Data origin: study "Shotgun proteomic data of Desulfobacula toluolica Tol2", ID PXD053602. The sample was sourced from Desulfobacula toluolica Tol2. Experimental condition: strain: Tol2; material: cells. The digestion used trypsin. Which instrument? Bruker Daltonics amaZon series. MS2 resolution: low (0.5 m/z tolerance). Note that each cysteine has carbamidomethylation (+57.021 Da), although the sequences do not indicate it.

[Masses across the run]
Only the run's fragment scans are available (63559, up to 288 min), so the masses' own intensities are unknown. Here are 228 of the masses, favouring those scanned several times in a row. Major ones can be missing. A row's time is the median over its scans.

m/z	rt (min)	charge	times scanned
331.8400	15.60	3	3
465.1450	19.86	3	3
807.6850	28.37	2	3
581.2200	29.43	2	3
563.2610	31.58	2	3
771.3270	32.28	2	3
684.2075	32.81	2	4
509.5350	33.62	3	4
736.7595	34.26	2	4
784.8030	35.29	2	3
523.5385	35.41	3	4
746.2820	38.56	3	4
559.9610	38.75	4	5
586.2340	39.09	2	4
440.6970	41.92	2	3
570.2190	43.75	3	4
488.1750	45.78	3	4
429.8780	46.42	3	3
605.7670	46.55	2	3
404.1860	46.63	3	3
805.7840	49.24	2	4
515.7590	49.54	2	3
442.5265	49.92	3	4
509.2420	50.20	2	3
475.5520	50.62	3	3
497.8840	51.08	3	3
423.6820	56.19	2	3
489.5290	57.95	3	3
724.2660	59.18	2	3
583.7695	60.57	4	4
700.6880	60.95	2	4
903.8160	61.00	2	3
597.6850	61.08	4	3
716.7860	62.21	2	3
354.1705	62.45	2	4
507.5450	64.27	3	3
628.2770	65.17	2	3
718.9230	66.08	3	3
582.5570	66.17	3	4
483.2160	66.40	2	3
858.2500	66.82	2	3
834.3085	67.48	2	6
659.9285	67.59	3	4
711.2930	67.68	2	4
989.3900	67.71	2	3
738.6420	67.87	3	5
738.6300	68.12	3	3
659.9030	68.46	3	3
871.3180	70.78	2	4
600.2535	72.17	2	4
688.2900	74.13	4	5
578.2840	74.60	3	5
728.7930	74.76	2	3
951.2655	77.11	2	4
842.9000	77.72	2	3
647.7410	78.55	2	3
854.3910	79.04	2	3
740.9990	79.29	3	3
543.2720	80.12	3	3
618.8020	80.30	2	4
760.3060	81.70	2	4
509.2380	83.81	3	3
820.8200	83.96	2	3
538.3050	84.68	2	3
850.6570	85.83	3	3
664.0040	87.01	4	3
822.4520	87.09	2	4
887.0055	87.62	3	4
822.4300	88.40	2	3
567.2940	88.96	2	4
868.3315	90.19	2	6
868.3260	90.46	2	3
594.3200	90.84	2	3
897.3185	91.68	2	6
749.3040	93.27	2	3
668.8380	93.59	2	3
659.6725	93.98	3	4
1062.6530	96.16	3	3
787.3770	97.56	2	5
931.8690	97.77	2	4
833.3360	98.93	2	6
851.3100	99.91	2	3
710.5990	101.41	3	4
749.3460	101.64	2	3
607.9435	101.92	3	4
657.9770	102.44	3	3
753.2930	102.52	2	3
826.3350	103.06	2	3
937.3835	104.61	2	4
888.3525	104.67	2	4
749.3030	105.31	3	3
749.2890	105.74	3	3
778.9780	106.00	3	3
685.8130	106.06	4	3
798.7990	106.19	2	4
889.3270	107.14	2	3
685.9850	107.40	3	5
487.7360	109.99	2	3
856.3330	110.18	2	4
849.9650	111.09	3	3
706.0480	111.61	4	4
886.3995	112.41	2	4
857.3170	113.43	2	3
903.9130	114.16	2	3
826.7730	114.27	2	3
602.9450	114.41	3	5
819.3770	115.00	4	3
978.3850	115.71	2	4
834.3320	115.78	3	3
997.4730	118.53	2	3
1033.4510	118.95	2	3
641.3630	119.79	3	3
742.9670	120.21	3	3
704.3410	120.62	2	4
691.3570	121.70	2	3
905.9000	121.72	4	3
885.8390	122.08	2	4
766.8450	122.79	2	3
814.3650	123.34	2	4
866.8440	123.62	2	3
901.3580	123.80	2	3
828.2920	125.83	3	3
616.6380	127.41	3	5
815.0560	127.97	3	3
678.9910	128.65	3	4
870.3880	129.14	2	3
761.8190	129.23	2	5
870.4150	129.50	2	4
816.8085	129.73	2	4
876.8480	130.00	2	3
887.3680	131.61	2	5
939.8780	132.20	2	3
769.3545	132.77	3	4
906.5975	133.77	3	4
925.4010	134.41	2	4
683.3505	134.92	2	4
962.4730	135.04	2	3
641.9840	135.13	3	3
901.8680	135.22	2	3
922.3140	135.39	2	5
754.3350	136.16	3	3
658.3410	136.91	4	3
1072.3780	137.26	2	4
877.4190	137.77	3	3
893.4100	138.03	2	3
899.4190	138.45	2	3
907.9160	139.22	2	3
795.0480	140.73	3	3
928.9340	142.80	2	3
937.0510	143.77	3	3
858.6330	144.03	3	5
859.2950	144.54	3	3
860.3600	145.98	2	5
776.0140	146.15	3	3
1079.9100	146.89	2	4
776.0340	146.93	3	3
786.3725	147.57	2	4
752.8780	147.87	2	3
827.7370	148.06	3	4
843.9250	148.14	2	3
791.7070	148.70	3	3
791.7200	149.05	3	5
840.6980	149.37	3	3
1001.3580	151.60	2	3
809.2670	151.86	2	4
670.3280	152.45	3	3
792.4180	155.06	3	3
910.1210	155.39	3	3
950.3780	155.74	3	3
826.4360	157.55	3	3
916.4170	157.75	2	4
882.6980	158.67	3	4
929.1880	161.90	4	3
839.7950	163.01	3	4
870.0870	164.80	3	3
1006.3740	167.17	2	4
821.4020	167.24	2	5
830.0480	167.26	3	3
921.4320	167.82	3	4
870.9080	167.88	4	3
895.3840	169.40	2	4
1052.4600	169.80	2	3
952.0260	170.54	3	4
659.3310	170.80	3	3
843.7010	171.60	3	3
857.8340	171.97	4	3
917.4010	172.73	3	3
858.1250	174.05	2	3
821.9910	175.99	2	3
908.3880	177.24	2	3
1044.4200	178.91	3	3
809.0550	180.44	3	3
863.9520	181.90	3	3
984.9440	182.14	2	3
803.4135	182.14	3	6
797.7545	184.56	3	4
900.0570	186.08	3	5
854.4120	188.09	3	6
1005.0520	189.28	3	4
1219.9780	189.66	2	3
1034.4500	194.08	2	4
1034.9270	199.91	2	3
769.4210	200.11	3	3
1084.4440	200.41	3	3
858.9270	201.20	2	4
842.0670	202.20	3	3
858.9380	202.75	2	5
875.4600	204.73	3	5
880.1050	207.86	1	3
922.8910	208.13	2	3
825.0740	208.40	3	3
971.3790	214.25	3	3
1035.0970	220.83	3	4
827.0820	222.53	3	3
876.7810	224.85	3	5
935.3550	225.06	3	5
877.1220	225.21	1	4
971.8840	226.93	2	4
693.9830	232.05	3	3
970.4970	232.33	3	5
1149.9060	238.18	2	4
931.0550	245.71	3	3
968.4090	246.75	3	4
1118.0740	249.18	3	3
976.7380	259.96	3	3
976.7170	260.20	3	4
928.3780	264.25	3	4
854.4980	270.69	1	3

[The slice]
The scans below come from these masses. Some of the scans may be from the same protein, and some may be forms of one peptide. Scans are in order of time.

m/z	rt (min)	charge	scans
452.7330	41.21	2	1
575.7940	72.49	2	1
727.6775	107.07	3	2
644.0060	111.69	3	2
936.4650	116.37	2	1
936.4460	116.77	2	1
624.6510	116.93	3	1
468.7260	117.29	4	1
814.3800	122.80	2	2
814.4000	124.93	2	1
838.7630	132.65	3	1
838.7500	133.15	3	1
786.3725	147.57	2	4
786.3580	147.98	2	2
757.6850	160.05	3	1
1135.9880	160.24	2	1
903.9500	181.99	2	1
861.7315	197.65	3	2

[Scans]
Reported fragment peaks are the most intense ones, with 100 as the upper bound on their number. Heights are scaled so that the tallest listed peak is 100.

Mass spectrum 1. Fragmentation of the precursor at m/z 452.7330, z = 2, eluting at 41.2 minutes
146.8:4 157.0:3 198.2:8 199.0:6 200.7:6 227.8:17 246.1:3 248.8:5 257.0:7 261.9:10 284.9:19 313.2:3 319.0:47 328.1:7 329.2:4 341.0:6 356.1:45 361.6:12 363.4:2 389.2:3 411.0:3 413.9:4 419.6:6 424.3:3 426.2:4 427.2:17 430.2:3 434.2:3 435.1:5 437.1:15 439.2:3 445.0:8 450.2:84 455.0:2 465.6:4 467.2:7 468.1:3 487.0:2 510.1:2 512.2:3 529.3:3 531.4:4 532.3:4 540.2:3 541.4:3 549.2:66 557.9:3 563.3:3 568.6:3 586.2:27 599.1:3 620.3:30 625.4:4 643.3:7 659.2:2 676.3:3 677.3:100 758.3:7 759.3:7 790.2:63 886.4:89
Call: GGIGAVMGDK, near certain
Source protein: BamB1: aldehyde:ferredoxin oxidoreductase (bamB1, K0N372)
Annotated peaks: 227.8 b3; 261.9 y2; 284.9 b4; 319.0 y3; 356.1 b5; 427.2 a6; 437.1 b6-H2O; 450.2 y4; 455.0 b6; 549.2 y5; 586.2 b7; 620.3 y6; 643.3 b8; 659.2 y7-H2O; 677.3 y7; 758.3 b9; 790.2 y8

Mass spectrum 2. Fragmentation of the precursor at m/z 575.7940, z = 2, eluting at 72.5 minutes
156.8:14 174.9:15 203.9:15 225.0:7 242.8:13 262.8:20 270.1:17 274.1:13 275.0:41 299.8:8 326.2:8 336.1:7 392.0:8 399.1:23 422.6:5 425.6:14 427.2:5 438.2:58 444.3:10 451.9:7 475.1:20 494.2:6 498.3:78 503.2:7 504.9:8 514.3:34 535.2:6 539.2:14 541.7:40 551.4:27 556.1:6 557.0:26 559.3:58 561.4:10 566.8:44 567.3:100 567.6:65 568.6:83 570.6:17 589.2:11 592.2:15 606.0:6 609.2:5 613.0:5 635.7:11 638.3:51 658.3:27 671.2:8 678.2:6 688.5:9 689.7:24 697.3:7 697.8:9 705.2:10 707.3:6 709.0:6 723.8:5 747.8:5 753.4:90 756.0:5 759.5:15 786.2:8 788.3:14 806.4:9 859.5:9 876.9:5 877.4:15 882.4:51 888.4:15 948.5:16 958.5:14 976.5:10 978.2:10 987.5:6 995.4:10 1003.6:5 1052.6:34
Call: FDETVDVAVR, near certain
Source protein: Large ribosomal subunit protein uL1 (rplA, K0NNP2)
Annotated peaks: 174.9 y1; 274.1 y2; 392.0 b3; 427.2 y4-NH3; 444.3 y4; 475.1 b4-H2O; 559.3 y5; 566.8 precursor-H2O++; 567.6 precursor-NH3++; 592.2 b5; 658.3 y6; 707.3 b6; 759.5 y7; 788.3 b7-H2O; 806.4 b7; 859.5 b8-H2O; 877.4 b8; 888.4 y8; 958.5 b9-H2O; 976.5 b9; 1003.6 y9

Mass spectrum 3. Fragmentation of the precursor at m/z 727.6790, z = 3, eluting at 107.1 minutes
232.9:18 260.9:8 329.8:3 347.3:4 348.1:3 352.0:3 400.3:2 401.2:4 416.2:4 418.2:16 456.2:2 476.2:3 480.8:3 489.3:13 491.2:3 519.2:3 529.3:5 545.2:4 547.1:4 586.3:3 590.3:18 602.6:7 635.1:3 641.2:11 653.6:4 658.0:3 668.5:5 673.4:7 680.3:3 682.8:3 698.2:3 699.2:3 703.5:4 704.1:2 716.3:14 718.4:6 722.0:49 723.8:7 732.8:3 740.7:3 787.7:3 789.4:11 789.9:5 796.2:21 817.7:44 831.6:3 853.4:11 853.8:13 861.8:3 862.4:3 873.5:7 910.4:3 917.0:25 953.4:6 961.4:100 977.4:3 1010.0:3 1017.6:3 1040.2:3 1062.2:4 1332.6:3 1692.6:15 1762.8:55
Call: FISAGAGIEMDEEKLTAAATR, near certain
Source protein: BamB1: aldehyde:ferredoxin oxidoreductase (bamB1, K0N372)
Annotated peaks: 232.9 a2; 260.9 b2; 347.3 y3; 400.3 y4-H2O; 416.2 y8++; 418.2 y4; 476.2 b5; 489.3 y5; 519.2 a6; 529.3 b6-H2O; 545.2 y10++; 586.3 b7-H2O; 590.3 y6; 641.2 y19+++; 668.5 y12++; 699.2 b8-H2O; 703.5 y7; 722.0 precursor-H2O+++; 732.8 y13++; 789.4 y14++; 796.2 b15++; 817.7 y15++; 831.6 y8; 853.8 y16++; 953.4 b19++; 961.4 y19++; 977.4 b10; 1017.6 y20++; 1332.6 b13-H2O; 1692.6 b16; 1762.8 y17

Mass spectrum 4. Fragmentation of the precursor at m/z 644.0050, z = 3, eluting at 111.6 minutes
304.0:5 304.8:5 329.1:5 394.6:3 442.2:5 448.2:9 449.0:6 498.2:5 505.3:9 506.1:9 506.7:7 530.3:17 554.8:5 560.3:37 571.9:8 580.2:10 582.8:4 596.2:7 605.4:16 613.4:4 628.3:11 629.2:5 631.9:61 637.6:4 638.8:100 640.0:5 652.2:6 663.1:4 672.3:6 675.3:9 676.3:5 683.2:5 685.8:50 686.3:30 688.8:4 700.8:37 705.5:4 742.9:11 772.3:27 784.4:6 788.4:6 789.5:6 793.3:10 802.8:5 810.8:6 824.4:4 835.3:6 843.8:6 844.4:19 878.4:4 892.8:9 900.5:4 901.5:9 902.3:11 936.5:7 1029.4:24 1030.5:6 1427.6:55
Call: RFPELEKELLDSYYK, near certain
Source protein: BamB1: aldehyde:ferredoxin oxidoreductase (bamB1, K0N372)
Annotated peaks: 394.6 y6++; 530.3 b4; 560.3 y4; 571.9 b9++; 580.2 y9++; 628.3 b10++; 675.3 y5; 676.3 y5 M+1; 685.8 b11++; 700.8 y11++; 772.3 b6; 788.4 y6; 878.4 y14-H2O++; 892.8 b14++; 900.5 b7; 901.5 y7; 1029.4 b8

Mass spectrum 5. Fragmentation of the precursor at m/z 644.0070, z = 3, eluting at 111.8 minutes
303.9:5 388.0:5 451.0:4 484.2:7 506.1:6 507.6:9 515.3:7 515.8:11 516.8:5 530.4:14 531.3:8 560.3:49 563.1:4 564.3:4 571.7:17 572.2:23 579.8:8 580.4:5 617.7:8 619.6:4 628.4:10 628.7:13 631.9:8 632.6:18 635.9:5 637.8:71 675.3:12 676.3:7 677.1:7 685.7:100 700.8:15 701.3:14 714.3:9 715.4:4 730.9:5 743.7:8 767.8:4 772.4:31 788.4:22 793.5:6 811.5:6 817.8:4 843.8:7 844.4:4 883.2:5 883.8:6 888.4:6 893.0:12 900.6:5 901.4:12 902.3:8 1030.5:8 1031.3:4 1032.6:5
Same precursor as scan 4 and at about the same time. Recurring here: that scan's b10++, b11++, y4, y5, y6, y7, y9++ and y11++.
Call: RFPELEKELLDSYYK, near certain
Source protein: BamB1: aldehyde:ferredoxin oxidoreductase (bamB1, K0N372)
Annotated peaks: 515.3 b8++; 530.4 b4; 560.3 y4; 572.2 b9++; 579.8 y9++; 628.7 b10++; 637.8 precursor-H2O+++; 675.3 y5; 676.3 y5 M+1; 685.7 b11++; 700.8 y11++; 772.4 b6; 788.4 y6; 900.6 b7; 901.4 y7; 902.3 y7 M+1; 1030.5 y8; 1031.3 y8 M+1

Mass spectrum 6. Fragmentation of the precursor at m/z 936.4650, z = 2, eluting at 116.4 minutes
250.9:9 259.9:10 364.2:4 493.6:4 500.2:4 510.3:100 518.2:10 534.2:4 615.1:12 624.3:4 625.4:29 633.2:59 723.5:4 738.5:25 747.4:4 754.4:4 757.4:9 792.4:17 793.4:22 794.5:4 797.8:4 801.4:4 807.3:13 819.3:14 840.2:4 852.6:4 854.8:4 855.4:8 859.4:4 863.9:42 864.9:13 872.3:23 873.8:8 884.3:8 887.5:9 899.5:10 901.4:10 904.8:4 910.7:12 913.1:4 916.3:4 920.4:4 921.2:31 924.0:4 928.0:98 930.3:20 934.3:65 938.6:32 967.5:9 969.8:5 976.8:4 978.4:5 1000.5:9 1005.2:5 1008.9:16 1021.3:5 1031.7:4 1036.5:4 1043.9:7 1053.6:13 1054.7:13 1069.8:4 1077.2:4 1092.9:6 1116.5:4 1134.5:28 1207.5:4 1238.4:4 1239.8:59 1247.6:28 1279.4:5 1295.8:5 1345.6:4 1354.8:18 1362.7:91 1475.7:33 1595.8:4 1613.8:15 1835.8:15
Call: MKEEDWDSIIDIHLK, likely; or KMEEDWDSIIDIHLK, long shot
Source protein: BzdZ: predicted dehydrogenase (bzdZ, K0NHX5), if the peptide is right
Annotated peaks for the first candidate: 500.2 b4-H2O; 510.3 y4; 518.2 b4; 625.4 y5; 633.2 b5; 738.5 y6; 801.4 b6-H2O; 807.3 y13++ or b13++; 819.3 b6; 863.9 b14++; 916.3 b7-H2O; 934.3 b7; 938.6 y8; 1053.6 y9; 1116.5 b9-H2O; 1134.5 b9; 1239.8 y10; 1247.6 b10; 1345.6 b11-NH3; 1354.8 y11; 1362.7 b11; 1475.7 b12

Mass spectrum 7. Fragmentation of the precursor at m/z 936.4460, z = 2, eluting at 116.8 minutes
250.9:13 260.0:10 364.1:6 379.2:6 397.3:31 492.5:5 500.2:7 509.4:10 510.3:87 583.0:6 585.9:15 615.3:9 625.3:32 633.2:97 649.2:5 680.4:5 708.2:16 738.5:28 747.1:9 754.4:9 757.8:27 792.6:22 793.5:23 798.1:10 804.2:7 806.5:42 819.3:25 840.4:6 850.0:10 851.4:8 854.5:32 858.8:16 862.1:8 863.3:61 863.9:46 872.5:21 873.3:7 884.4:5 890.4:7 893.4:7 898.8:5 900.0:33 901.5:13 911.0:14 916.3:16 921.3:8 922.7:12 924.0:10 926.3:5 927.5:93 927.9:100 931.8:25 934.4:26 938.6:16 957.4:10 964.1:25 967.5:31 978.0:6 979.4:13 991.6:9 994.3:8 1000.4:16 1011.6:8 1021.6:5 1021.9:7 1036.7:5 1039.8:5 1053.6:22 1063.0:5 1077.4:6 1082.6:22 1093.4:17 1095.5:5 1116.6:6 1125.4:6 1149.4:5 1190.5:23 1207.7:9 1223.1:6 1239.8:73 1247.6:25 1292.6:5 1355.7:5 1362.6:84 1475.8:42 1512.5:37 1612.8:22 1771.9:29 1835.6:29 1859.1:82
Call: MKEEDWDSIIDIHLK, very likely
Source protein: BzdZ: predicted dehydrogenase (bzdZ, K0NHX5)
Annotated peaks: 379.2 y3-H2O; 397.3 y3; 500.2 b4-H2O; 510.3 y4; 615.3 b5-H2O; 625.3 y5; 633.2 b5; 738.5 y6; 798.1 y13-H2O++ or b13-H2O++; 819.3 b6; 851.4 y7; 862.1 y14-H2O++; 863.3 b14++; 916.3 b7-H2O; 927.9 precursor-H2O++; 934.4 b7; 938.6 y8; 1021.6 b8; 1036.7 y9-NH3; 1053.6 y9; 1239.8 y10; 1247.6 b10; 1362.6 b11; 1475.8 b12; 1612.8 y13 or b13

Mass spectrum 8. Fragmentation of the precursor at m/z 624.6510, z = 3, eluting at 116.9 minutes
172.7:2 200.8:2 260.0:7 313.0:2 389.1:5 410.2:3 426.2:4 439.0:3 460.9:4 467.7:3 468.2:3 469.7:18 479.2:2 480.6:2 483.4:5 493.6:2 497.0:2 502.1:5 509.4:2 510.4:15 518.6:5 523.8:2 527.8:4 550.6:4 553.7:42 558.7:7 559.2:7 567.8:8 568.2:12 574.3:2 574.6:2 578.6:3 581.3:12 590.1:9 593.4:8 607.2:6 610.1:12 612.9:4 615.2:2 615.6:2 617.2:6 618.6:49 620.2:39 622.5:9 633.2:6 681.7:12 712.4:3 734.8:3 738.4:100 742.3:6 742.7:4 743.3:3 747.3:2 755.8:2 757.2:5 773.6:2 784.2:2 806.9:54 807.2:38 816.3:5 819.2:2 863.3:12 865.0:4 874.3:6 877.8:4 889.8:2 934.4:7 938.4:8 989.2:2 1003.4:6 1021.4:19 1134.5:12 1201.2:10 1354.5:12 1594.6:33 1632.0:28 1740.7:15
Same neutral mass as scan 7, at another charge and at about the same time. The peaks in common include that scan's b5, b6, b7, b8, b14++, y4, y6 and y8.
Call: MKEEDWDSIIDIHLK, near certain
Source protein: BzdZ: predicted dehydrogenase (bzdZ, K0NHX5)
Annotated peaks: 389.1 b3; 410.2 b6++; 426.2 y7++; 467.7 b7++; 469.7 y8++; 502.1 b8-H2O++; 510.4 y4; 558.7 b9-H2O++; 568.2 b9++; 581.3 y14+++; 615.2 b5-H2O; 618.6 precursor-H2O+++; 620.2 y10++; 633.2 b5; 681.7 b11++; 738.4 y6; 742.3 y12++; 806.9 y13++ or b13++; 819.2 b6; 863.3 b14++; 934.4 b7; 938.4 y8; 1003.4 b8-H2O; 1021.4 b8; 1134.5 b9; 1354.5 y11; 1740.7 y14

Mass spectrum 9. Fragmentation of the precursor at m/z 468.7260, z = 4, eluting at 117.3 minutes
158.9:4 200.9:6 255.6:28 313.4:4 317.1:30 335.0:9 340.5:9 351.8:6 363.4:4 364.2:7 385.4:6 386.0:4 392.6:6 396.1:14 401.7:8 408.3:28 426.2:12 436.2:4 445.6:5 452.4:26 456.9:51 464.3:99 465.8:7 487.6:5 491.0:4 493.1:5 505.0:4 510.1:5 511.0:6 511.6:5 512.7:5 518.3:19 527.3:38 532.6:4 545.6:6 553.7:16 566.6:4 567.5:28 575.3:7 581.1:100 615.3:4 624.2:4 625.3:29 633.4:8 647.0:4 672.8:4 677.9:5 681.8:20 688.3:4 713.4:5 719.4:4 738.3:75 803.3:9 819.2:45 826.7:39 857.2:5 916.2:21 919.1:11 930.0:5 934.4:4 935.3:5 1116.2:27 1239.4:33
Same neutral mass as scan 7, at another charge. Recurring here: that scan's b6, b7, y4, y5, y6 and y10.
Call: MKEEDWDSIIDIHLK, near certain
Source protein: BzdZ: predicted dehydrogenase (bzdZ, K0NHX5)
Annotated peaks: 158.9 imm. W; 255.6 y4++; 317.1 b5++; 426.2 y7++; 452.4 y11+++; 464.3 precursor-H2O++++; 510.1 y4; 511.0 b8++; 518.3 b4 or y9-H2O++; 527.3 y9++; 567.5 b9++; 581.1 y14+++; 624.2 b10++; 625.3 y5; 677.9 y11++; 681.8 b11++; 738.3 y6; 819.2 b6; 916.2 b7-H2O; 934.4 b7; 1239.4 y10

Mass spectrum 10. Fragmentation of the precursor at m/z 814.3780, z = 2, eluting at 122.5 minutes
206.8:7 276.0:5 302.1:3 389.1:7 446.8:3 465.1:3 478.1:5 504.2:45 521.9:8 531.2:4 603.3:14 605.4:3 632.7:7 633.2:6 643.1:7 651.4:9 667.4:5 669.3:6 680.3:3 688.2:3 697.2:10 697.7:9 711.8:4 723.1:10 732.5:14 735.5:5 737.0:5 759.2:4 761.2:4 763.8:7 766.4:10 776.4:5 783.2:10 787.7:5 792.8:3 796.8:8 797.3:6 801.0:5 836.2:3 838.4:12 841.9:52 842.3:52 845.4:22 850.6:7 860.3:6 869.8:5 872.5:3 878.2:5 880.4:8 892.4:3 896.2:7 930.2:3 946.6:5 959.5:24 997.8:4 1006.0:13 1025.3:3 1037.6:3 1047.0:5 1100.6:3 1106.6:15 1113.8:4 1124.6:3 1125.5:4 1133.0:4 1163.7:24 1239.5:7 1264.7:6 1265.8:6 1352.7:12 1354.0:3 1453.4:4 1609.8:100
Call: YAETGFNLEVDLTR, near certain
Source protein: BamB1: aldehyde:ferredoxin oxidoreductase (bamB1, K0N372)
Annotated peaks: 276.0 y2; 389.1 y3; 465.1 b4; 504.2 y4; 521.9 b5; 603.3 y5; 651.4 b6-H2O; 669.3 b6; 697.2 y12++; 732.5 y6; 766.4 b7-NH3; 783.2 b7; 845.4 y7; 878.2 b8-H2O; 896.2 b8; 959.5 y8; 1025.3 b9; 1106.6 y9; 1124.6 b10; 1163.7 y10; 1239.5 b11; 1264.7 y11; 1352.7 b12

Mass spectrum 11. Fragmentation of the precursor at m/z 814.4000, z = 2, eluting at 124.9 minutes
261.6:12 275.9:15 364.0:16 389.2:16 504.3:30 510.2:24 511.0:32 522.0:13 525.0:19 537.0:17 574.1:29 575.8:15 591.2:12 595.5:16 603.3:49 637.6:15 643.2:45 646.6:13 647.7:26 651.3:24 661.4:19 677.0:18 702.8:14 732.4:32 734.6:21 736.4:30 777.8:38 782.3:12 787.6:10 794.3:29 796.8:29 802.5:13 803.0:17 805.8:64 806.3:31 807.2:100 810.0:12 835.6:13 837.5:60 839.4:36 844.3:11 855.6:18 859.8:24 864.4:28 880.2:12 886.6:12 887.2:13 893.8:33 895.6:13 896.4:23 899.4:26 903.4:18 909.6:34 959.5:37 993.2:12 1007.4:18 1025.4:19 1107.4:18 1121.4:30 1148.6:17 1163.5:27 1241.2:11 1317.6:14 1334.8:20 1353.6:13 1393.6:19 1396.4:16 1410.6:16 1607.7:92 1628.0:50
Same precursor as scan 10, but 2 min later. Recurring here: scan 10's b8, b9, y3, y4, y5, y6, y8 and y10.
Call: YAETGFNLEVDLTR, near certain
Source protein: BamB1: aldehyde:ferredoxin oxidoreductase (bamB1, K0N372)
Annotated peaks: 364.0 b3; 389.2 y3; 504.3 y4; 603.3 y5; 651.3 b6-H2O; 732.4 y6; 805.8 precursor-H2O++; 806.3 precursor-NH3++; 896.4 b8; 959.5 y8; 1007.4 b9-H2O; 1025.4 b9; 1107.4 b10-NH3; 1163.5 y10; 1393.6 y12

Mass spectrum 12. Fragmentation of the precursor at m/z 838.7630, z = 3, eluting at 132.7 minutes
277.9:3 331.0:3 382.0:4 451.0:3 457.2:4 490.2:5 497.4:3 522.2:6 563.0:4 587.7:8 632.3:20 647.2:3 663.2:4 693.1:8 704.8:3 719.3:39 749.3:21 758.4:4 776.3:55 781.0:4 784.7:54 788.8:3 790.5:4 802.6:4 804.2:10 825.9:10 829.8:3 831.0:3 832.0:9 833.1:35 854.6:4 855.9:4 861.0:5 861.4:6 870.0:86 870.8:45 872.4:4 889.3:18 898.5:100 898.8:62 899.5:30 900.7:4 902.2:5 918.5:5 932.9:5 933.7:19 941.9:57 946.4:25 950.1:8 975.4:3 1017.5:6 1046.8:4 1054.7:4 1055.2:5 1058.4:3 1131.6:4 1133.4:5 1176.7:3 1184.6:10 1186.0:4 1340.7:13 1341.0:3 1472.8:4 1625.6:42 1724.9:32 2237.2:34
Call: HRDGNPIPGVMPILAGLGSPQEMK, near certain
Source protein: BamB1: aldehyde:ferredoxin oxidoreductase (bamB1, K0N372)
Annotated peaks: 522.2 b10++; 587.7 b11++; 632.3 y5; 693.1 b13++; 719.3 y6; 749.3 b14++; 758.4 y7-H2O; 776.3 y7; 784.7 b15++; 804.2 b16-H2O++; 833.1 precursor-H2O+++; 861.0 b17-H2O++; 870.0 b17++; 872.4 y8-NH3; 889.3 y8; 898.5 b18++; 932.9 b19-H2O++; 933.7 b19-NH3++; 941.9 b19++; 946.4 y9; 1017.5 y10; 1054.7 b21++; 1184.6 b23++; 1340.7 y13; 1724.9 y17; 2237.2 b22

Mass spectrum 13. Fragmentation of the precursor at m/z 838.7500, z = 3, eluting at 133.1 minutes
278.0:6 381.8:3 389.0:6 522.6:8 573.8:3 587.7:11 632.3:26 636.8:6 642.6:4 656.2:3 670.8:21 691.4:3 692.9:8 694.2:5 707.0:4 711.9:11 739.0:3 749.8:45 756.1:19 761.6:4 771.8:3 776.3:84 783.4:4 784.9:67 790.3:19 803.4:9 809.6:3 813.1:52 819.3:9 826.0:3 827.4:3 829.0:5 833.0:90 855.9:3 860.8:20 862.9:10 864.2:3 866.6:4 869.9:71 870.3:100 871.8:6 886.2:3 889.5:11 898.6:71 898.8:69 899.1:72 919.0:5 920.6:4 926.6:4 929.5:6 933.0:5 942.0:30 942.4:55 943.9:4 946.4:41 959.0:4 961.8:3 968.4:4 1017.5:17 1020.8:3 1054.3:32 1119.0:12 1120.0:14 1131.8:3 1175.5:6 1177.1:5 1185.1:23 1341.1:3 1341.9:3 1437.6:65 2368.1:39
The same precursor as scan 12 and at about the same time. Shared peaks include that scan's b18++, b21++, b23++, y5, y7, y8, y9 and y10.
Call: HRDGNPIPGVMPILAGLGSPQEMK, near certain
Source protein: BamB1: aldehyde:ferredoxin oxidoreductase (bamB1, K0N372)
Annotated peaks: 587.7 b11++; 632.3 y5; 636.8 b12++; 670.8 y13++; 692.9 b13++; 749.8 b14++; 776.3 y7; 784.9 b15++; 790.3 b7; 813.1 b16++; 833.0 precursor-H2O+++; 860.8 b17-H2O++; 862.9 y17++; 870.3 b17++; 889.5 y8; 898.6 b18++; 933.0 b19-H2O++; 942.4 b19++; 946.4 y9; 959.0 y19-H2O++; 1017.5 y10; 1054.3 b21++; 1119.0 b22++; 1175.5 b23-H2O++; 1185.1 b23++; 2368.1 b23

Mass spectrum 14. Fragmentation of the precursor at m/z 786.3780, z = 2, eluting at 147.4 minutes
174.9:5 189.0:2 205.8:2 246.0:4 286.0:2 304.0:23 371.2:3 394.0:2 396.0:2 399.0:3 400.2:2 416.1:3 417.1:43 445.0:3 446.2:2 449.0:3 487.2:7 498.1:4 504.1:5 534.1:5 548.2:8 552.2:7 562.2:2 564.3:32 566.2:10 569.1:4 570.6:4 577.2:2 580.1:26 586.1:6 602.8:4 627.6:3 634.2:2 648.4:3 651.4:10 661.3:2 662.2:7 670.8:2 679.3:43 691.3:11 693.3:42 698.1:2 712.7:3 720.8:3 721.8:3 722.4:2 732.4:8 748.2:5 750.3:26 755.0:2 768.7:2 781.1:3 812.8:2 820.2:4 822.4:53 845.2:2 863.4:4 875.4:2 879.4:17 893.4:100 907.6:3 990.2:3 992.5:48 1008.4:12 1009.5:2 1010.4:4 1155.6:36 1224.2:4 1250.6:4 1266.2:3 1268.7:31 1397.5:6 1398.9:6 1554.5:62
Call: MGLDYVAEEFIER, near certain
Source protein: BamB1: aldehyde:ferredoxin oxidoreductase (bamB1, K0N372)
Annotated peaks: 189.0 b2; 286.0 y2-H2O; 304.0 y2; 417.1 b4 or y3; 552.2 a5; 562.2 b5-H2O; 564.3 y4; 580.1 b5; 651.4 a6; 661.3 b6-H2O; 679.3 b6; 693.3 y5; 720.8 y12++; 722.4 a7; 732.4 b7-H2O; 750.3 b7; 822.4 y6; 875.4 y7-H2O; 879.4 b8; 893.4 y7; 992.5 y8; 1008.4 b9; 1009.5 b9 M+1; 1155.6 y9; 1250.6 b11-H2O; 1268.7 b11; 1397.5 b12

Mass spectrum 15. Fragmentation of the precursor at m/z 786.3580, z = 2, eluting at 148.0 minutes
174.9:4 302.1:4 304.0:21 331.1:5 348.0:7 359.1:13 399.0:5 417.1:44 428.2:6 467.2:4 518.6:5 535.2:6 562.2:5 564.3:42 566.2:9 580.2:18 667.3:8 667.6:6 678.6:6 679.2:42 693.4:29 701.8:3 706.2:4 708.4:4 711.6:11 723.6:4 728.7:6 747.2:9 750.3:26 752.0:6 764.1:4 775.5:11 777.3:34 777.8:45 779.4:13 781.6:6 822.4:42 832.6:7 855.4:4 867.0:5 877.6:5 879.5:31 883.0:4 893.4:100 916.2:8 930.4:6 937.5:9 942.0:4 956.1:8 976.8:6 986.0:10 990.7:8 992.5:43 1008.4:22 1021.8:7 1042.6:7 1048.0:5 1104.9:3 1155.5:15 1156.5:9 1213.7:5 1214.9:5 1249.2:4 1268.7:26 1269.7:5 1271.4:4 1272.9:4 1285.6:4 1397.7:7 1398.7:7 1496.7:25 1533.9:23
Same precursor as scan 14. Recurring here: that scan's b12, y2, y4, y5, y6, y7, y8 and y9.
Call: MGLDYVAEEFIER, near certain
Source protein: BamB1: aldehyde:ferredoxin oxidoreductase (bamB1, K0N372)
Annotated peaks: 302.1 b3; 304.0 y2; 417.1 b4; 562.2 b5-H2O; 564.3 y4; 580.2 b5; 679.2 b6; 693.4 y5; 750.3 b7; 777.3 precursor-H2O++; 822.4 y6; 879.5 b8; 893.4 y7; 992.5 y8; 1008.4 b9; 1155.5 y9; 1156.5 y9 M+1; 1268.7 b11; 1269.7 b11 M+1; 1397.7 b12; 1398.7 b12 M+1

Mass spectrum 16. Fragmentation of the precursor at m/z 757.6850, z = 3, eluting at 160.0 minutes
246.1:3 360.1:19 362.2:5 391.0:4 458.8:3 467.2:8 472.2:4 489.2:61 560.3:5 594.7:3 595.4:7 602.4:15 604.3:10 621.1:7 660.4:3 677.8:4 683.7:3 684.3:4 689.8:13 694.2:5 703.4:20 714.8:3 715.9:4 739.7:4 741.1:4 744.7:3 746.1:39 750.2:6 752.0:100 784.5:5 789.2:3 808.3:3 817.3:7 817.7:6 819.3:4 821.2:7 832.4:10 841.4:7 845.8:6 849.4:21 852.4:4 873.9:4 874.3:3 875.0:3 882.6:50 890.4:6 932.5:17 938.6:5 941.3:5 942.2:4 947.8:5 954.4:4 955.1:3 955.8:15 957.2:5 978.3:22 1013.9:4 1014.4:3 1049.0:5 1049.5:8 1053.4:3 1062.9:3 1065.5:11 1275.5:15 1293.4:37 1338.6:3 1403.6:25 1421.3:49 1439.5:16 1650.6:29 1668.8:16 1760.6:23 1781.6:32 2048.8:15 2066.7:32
Call: GFWTEEVESSWTETLENAR, near certain
Source protein: BamB1: aldehyde:ferredoxin oxidoreductase (bamB1, K0N372)
Annotated peaks: 246.1 y2; 360.1 y3; 391.0 b3; 467.2 y8++; 472.2 y4-NH3; 489.2 y4; 560.3 y9++; 594.7 y10-H2O++; 602.4 y5; 604.3 y10++; 621.1 b5; 703.4 y6; 750.2 b6; 752.0 precursor-H2O+++; 832.4 y7; 849.4 b7; 890.4 y15++; 978.3 b8; 1049.0 b18++; 1065.5 b9; 1275.5 y11-H2O; 1293.4 y11; 1338.6 b11; 1439.5 b12; 1650.6 y14; 2048.8 y17-H2O; 2066.7 y17

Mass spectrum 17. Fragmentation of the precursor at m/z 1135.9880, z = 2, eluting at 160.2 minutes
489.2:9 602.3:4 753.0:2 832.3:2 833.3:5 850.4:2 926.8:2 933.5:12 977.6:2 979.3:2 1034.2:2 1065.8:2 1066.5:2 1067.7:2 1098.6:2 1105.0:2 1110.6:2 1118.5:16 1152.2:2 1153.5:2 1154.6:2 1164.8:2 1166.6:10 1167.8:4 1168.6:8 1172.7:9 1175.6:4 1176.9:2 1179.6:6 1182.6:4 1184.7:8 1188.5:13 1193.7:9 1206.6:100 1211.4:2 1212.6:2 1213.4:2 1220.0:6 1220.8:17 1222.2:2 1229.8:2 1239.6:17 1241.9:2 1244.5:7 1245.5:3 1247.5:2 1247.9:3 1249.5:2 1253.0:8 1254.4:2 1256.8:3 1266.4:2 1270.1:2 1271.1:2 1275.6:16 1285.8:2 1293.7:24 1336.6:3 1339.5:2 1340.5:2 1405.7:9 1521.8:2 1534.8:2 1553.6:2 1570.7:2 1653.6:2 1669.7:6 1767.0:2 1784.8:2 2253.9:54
Same neutral mass as scan 16, in a different charge state and at about the same time. The peaks in common include scan 16's y4, y5 and y11.
Call: GFWTEEVESSWTETLENAR, near certain
Source protein: BamB1: aldehyde:ferredoxin oxidoreductase (bamB1, K0N372)
Annotated peaks: 489.2 y4; 602.3 y5; 933.5 y8; 1098.6 y18-H2O++; 1188.5 y10-H2O; 1206.6 y10; 1275.6 y11-H2O; 1293.7 y11; 1405.7 y12-NH3; 1669.7 b14

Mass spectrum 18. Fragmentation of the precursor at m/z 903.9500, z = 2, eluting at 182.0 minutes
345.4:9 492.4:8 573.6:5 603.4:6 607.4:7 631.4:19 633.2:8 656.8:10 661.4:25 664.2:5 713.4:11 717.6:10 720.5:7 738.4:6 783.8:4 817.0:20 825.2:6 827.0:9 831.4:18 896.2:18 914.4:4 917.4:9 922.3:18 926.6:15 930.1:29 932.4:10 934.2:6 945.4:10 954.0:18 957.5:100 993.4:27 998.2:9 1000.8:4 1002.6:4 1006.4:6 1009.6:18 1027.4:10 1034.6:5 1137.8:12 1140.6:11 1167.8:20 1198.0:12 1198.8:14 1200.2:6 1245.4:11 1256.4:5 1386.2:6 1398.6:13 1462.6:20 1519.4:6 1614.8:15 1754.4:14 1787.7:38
Call: LTYTMGAFSDLDFGLR, near certain
Source protein: BamB1: aldehyde:ferredoxin oxidoreductase (bamB1, K0N372)
Annotated peaks: 345.4 y3; 492.4 y4; 607.4 y5; 738.4 b7; 922.3 y8; 1140.6 y10; 1462.6 b13; 1614.8 b15-H2O

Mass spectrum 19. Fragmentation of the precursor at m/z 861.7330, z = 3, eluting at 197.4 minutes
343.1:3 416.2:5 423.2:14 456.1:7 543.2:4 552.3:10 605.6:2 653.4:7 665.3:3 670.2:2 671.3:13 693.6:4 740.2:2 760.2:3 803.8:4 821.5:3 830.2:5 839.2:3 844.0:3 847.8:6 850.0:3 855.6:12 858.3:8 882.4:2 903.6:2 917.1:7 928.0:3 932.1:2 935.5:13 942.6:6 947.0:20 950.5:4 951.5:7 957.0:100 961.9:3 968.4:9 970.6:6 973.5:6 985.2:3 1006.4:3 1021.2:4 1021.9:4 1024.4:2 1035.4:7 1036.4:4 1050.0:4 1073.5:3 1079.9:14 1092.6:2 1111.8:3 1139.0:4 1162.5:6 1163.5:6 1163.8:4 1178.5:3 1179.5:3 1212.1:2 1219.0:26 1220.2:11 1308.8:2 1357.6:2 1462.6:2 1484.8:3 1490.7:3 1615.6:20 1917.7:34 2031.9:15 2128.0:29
Call: DINLSQPAEFMELCNGVLEYIK, near certain
Source protein: BamB1: aldehyde:ferredoxin oxidoreductase (bamB1, K0N372)
Annotated peaks: 343.1 b3; 423.2 y3; 456.1 b4; 543.2 b5; 552.3 y4; 653.4 b6-H2O; 665.3 y5; 671.3 b6; 821.5 y7; 855.6 precursor-H2O+++; 935.5 y8; 957.0 y16++; 968.4 b9; 1021.2 y17++; 1162.5 b20++; 1178.5 y20++; 1219.0 b21++; 1357.6 b12-H2O; 1615.6 y13; 2031.9 b18; 2128.0 y18

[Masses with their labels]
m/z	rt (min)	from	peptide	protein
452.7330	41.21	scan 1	GGIGAVMGDK	bamB1
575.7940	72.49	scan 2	FDETVDVAVR	rplA
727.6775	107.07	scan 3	FISAGAGIEMDEEKLTAAATR	bamB1
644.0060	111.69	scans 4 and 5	RFPELEKELLDSYYK	bamB1
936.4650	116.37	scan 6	MKEEDWDSIIDIHLK (uncertain)	bzdZ, if the peptide is right
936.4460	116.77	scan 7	MKEEDWDSIIDIHLK	bzdZ
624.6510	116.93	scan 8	MKEEDWDSIIDIHLK	bzdZ
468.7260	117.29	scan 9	MKEEDWDSIIDIHLK	bzdZ
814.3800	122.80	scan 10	YAETGFNLEVDLTR	bamB1
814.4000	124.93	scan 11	YAETGFNLEVDLTR	bamB1
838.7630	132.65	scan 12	HRDGNPIPGVMPILAGLGSPQEMK	bamB1
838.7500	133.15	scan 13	HRDGNPIPGVMPILAGLGSPQEMK	bamB1
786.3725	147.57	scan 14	MGLDYVAEEFIER	bamB1
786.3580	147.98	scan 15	MGLDYVAEEFIER	bamB1
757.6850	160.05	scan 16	GFWTEEVESSWTETLENAR	bamB1
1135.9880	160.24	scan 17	GFWTEEVESSWTETLENAR	bamB1
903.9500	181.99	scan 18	LTYTMGAFSDLDFGLR	bamB1
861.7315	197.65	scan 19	DINLSQPAEFMELCNGVLEYIK	bamB1

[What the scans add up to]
- Scans 1, 3, 4, 5, 10, 11, 12, 13, 14, 15, 16, 17, 18 and 19: 9 peptides of BamB1: aldehyde:ferredoxin oxidoreductase (bamB1, K0N372). These scans cover residues 3-16, 187-196, 208-253, 275-293, 326-341, 554-574, 603-617 and 635-647 of its 668 residues.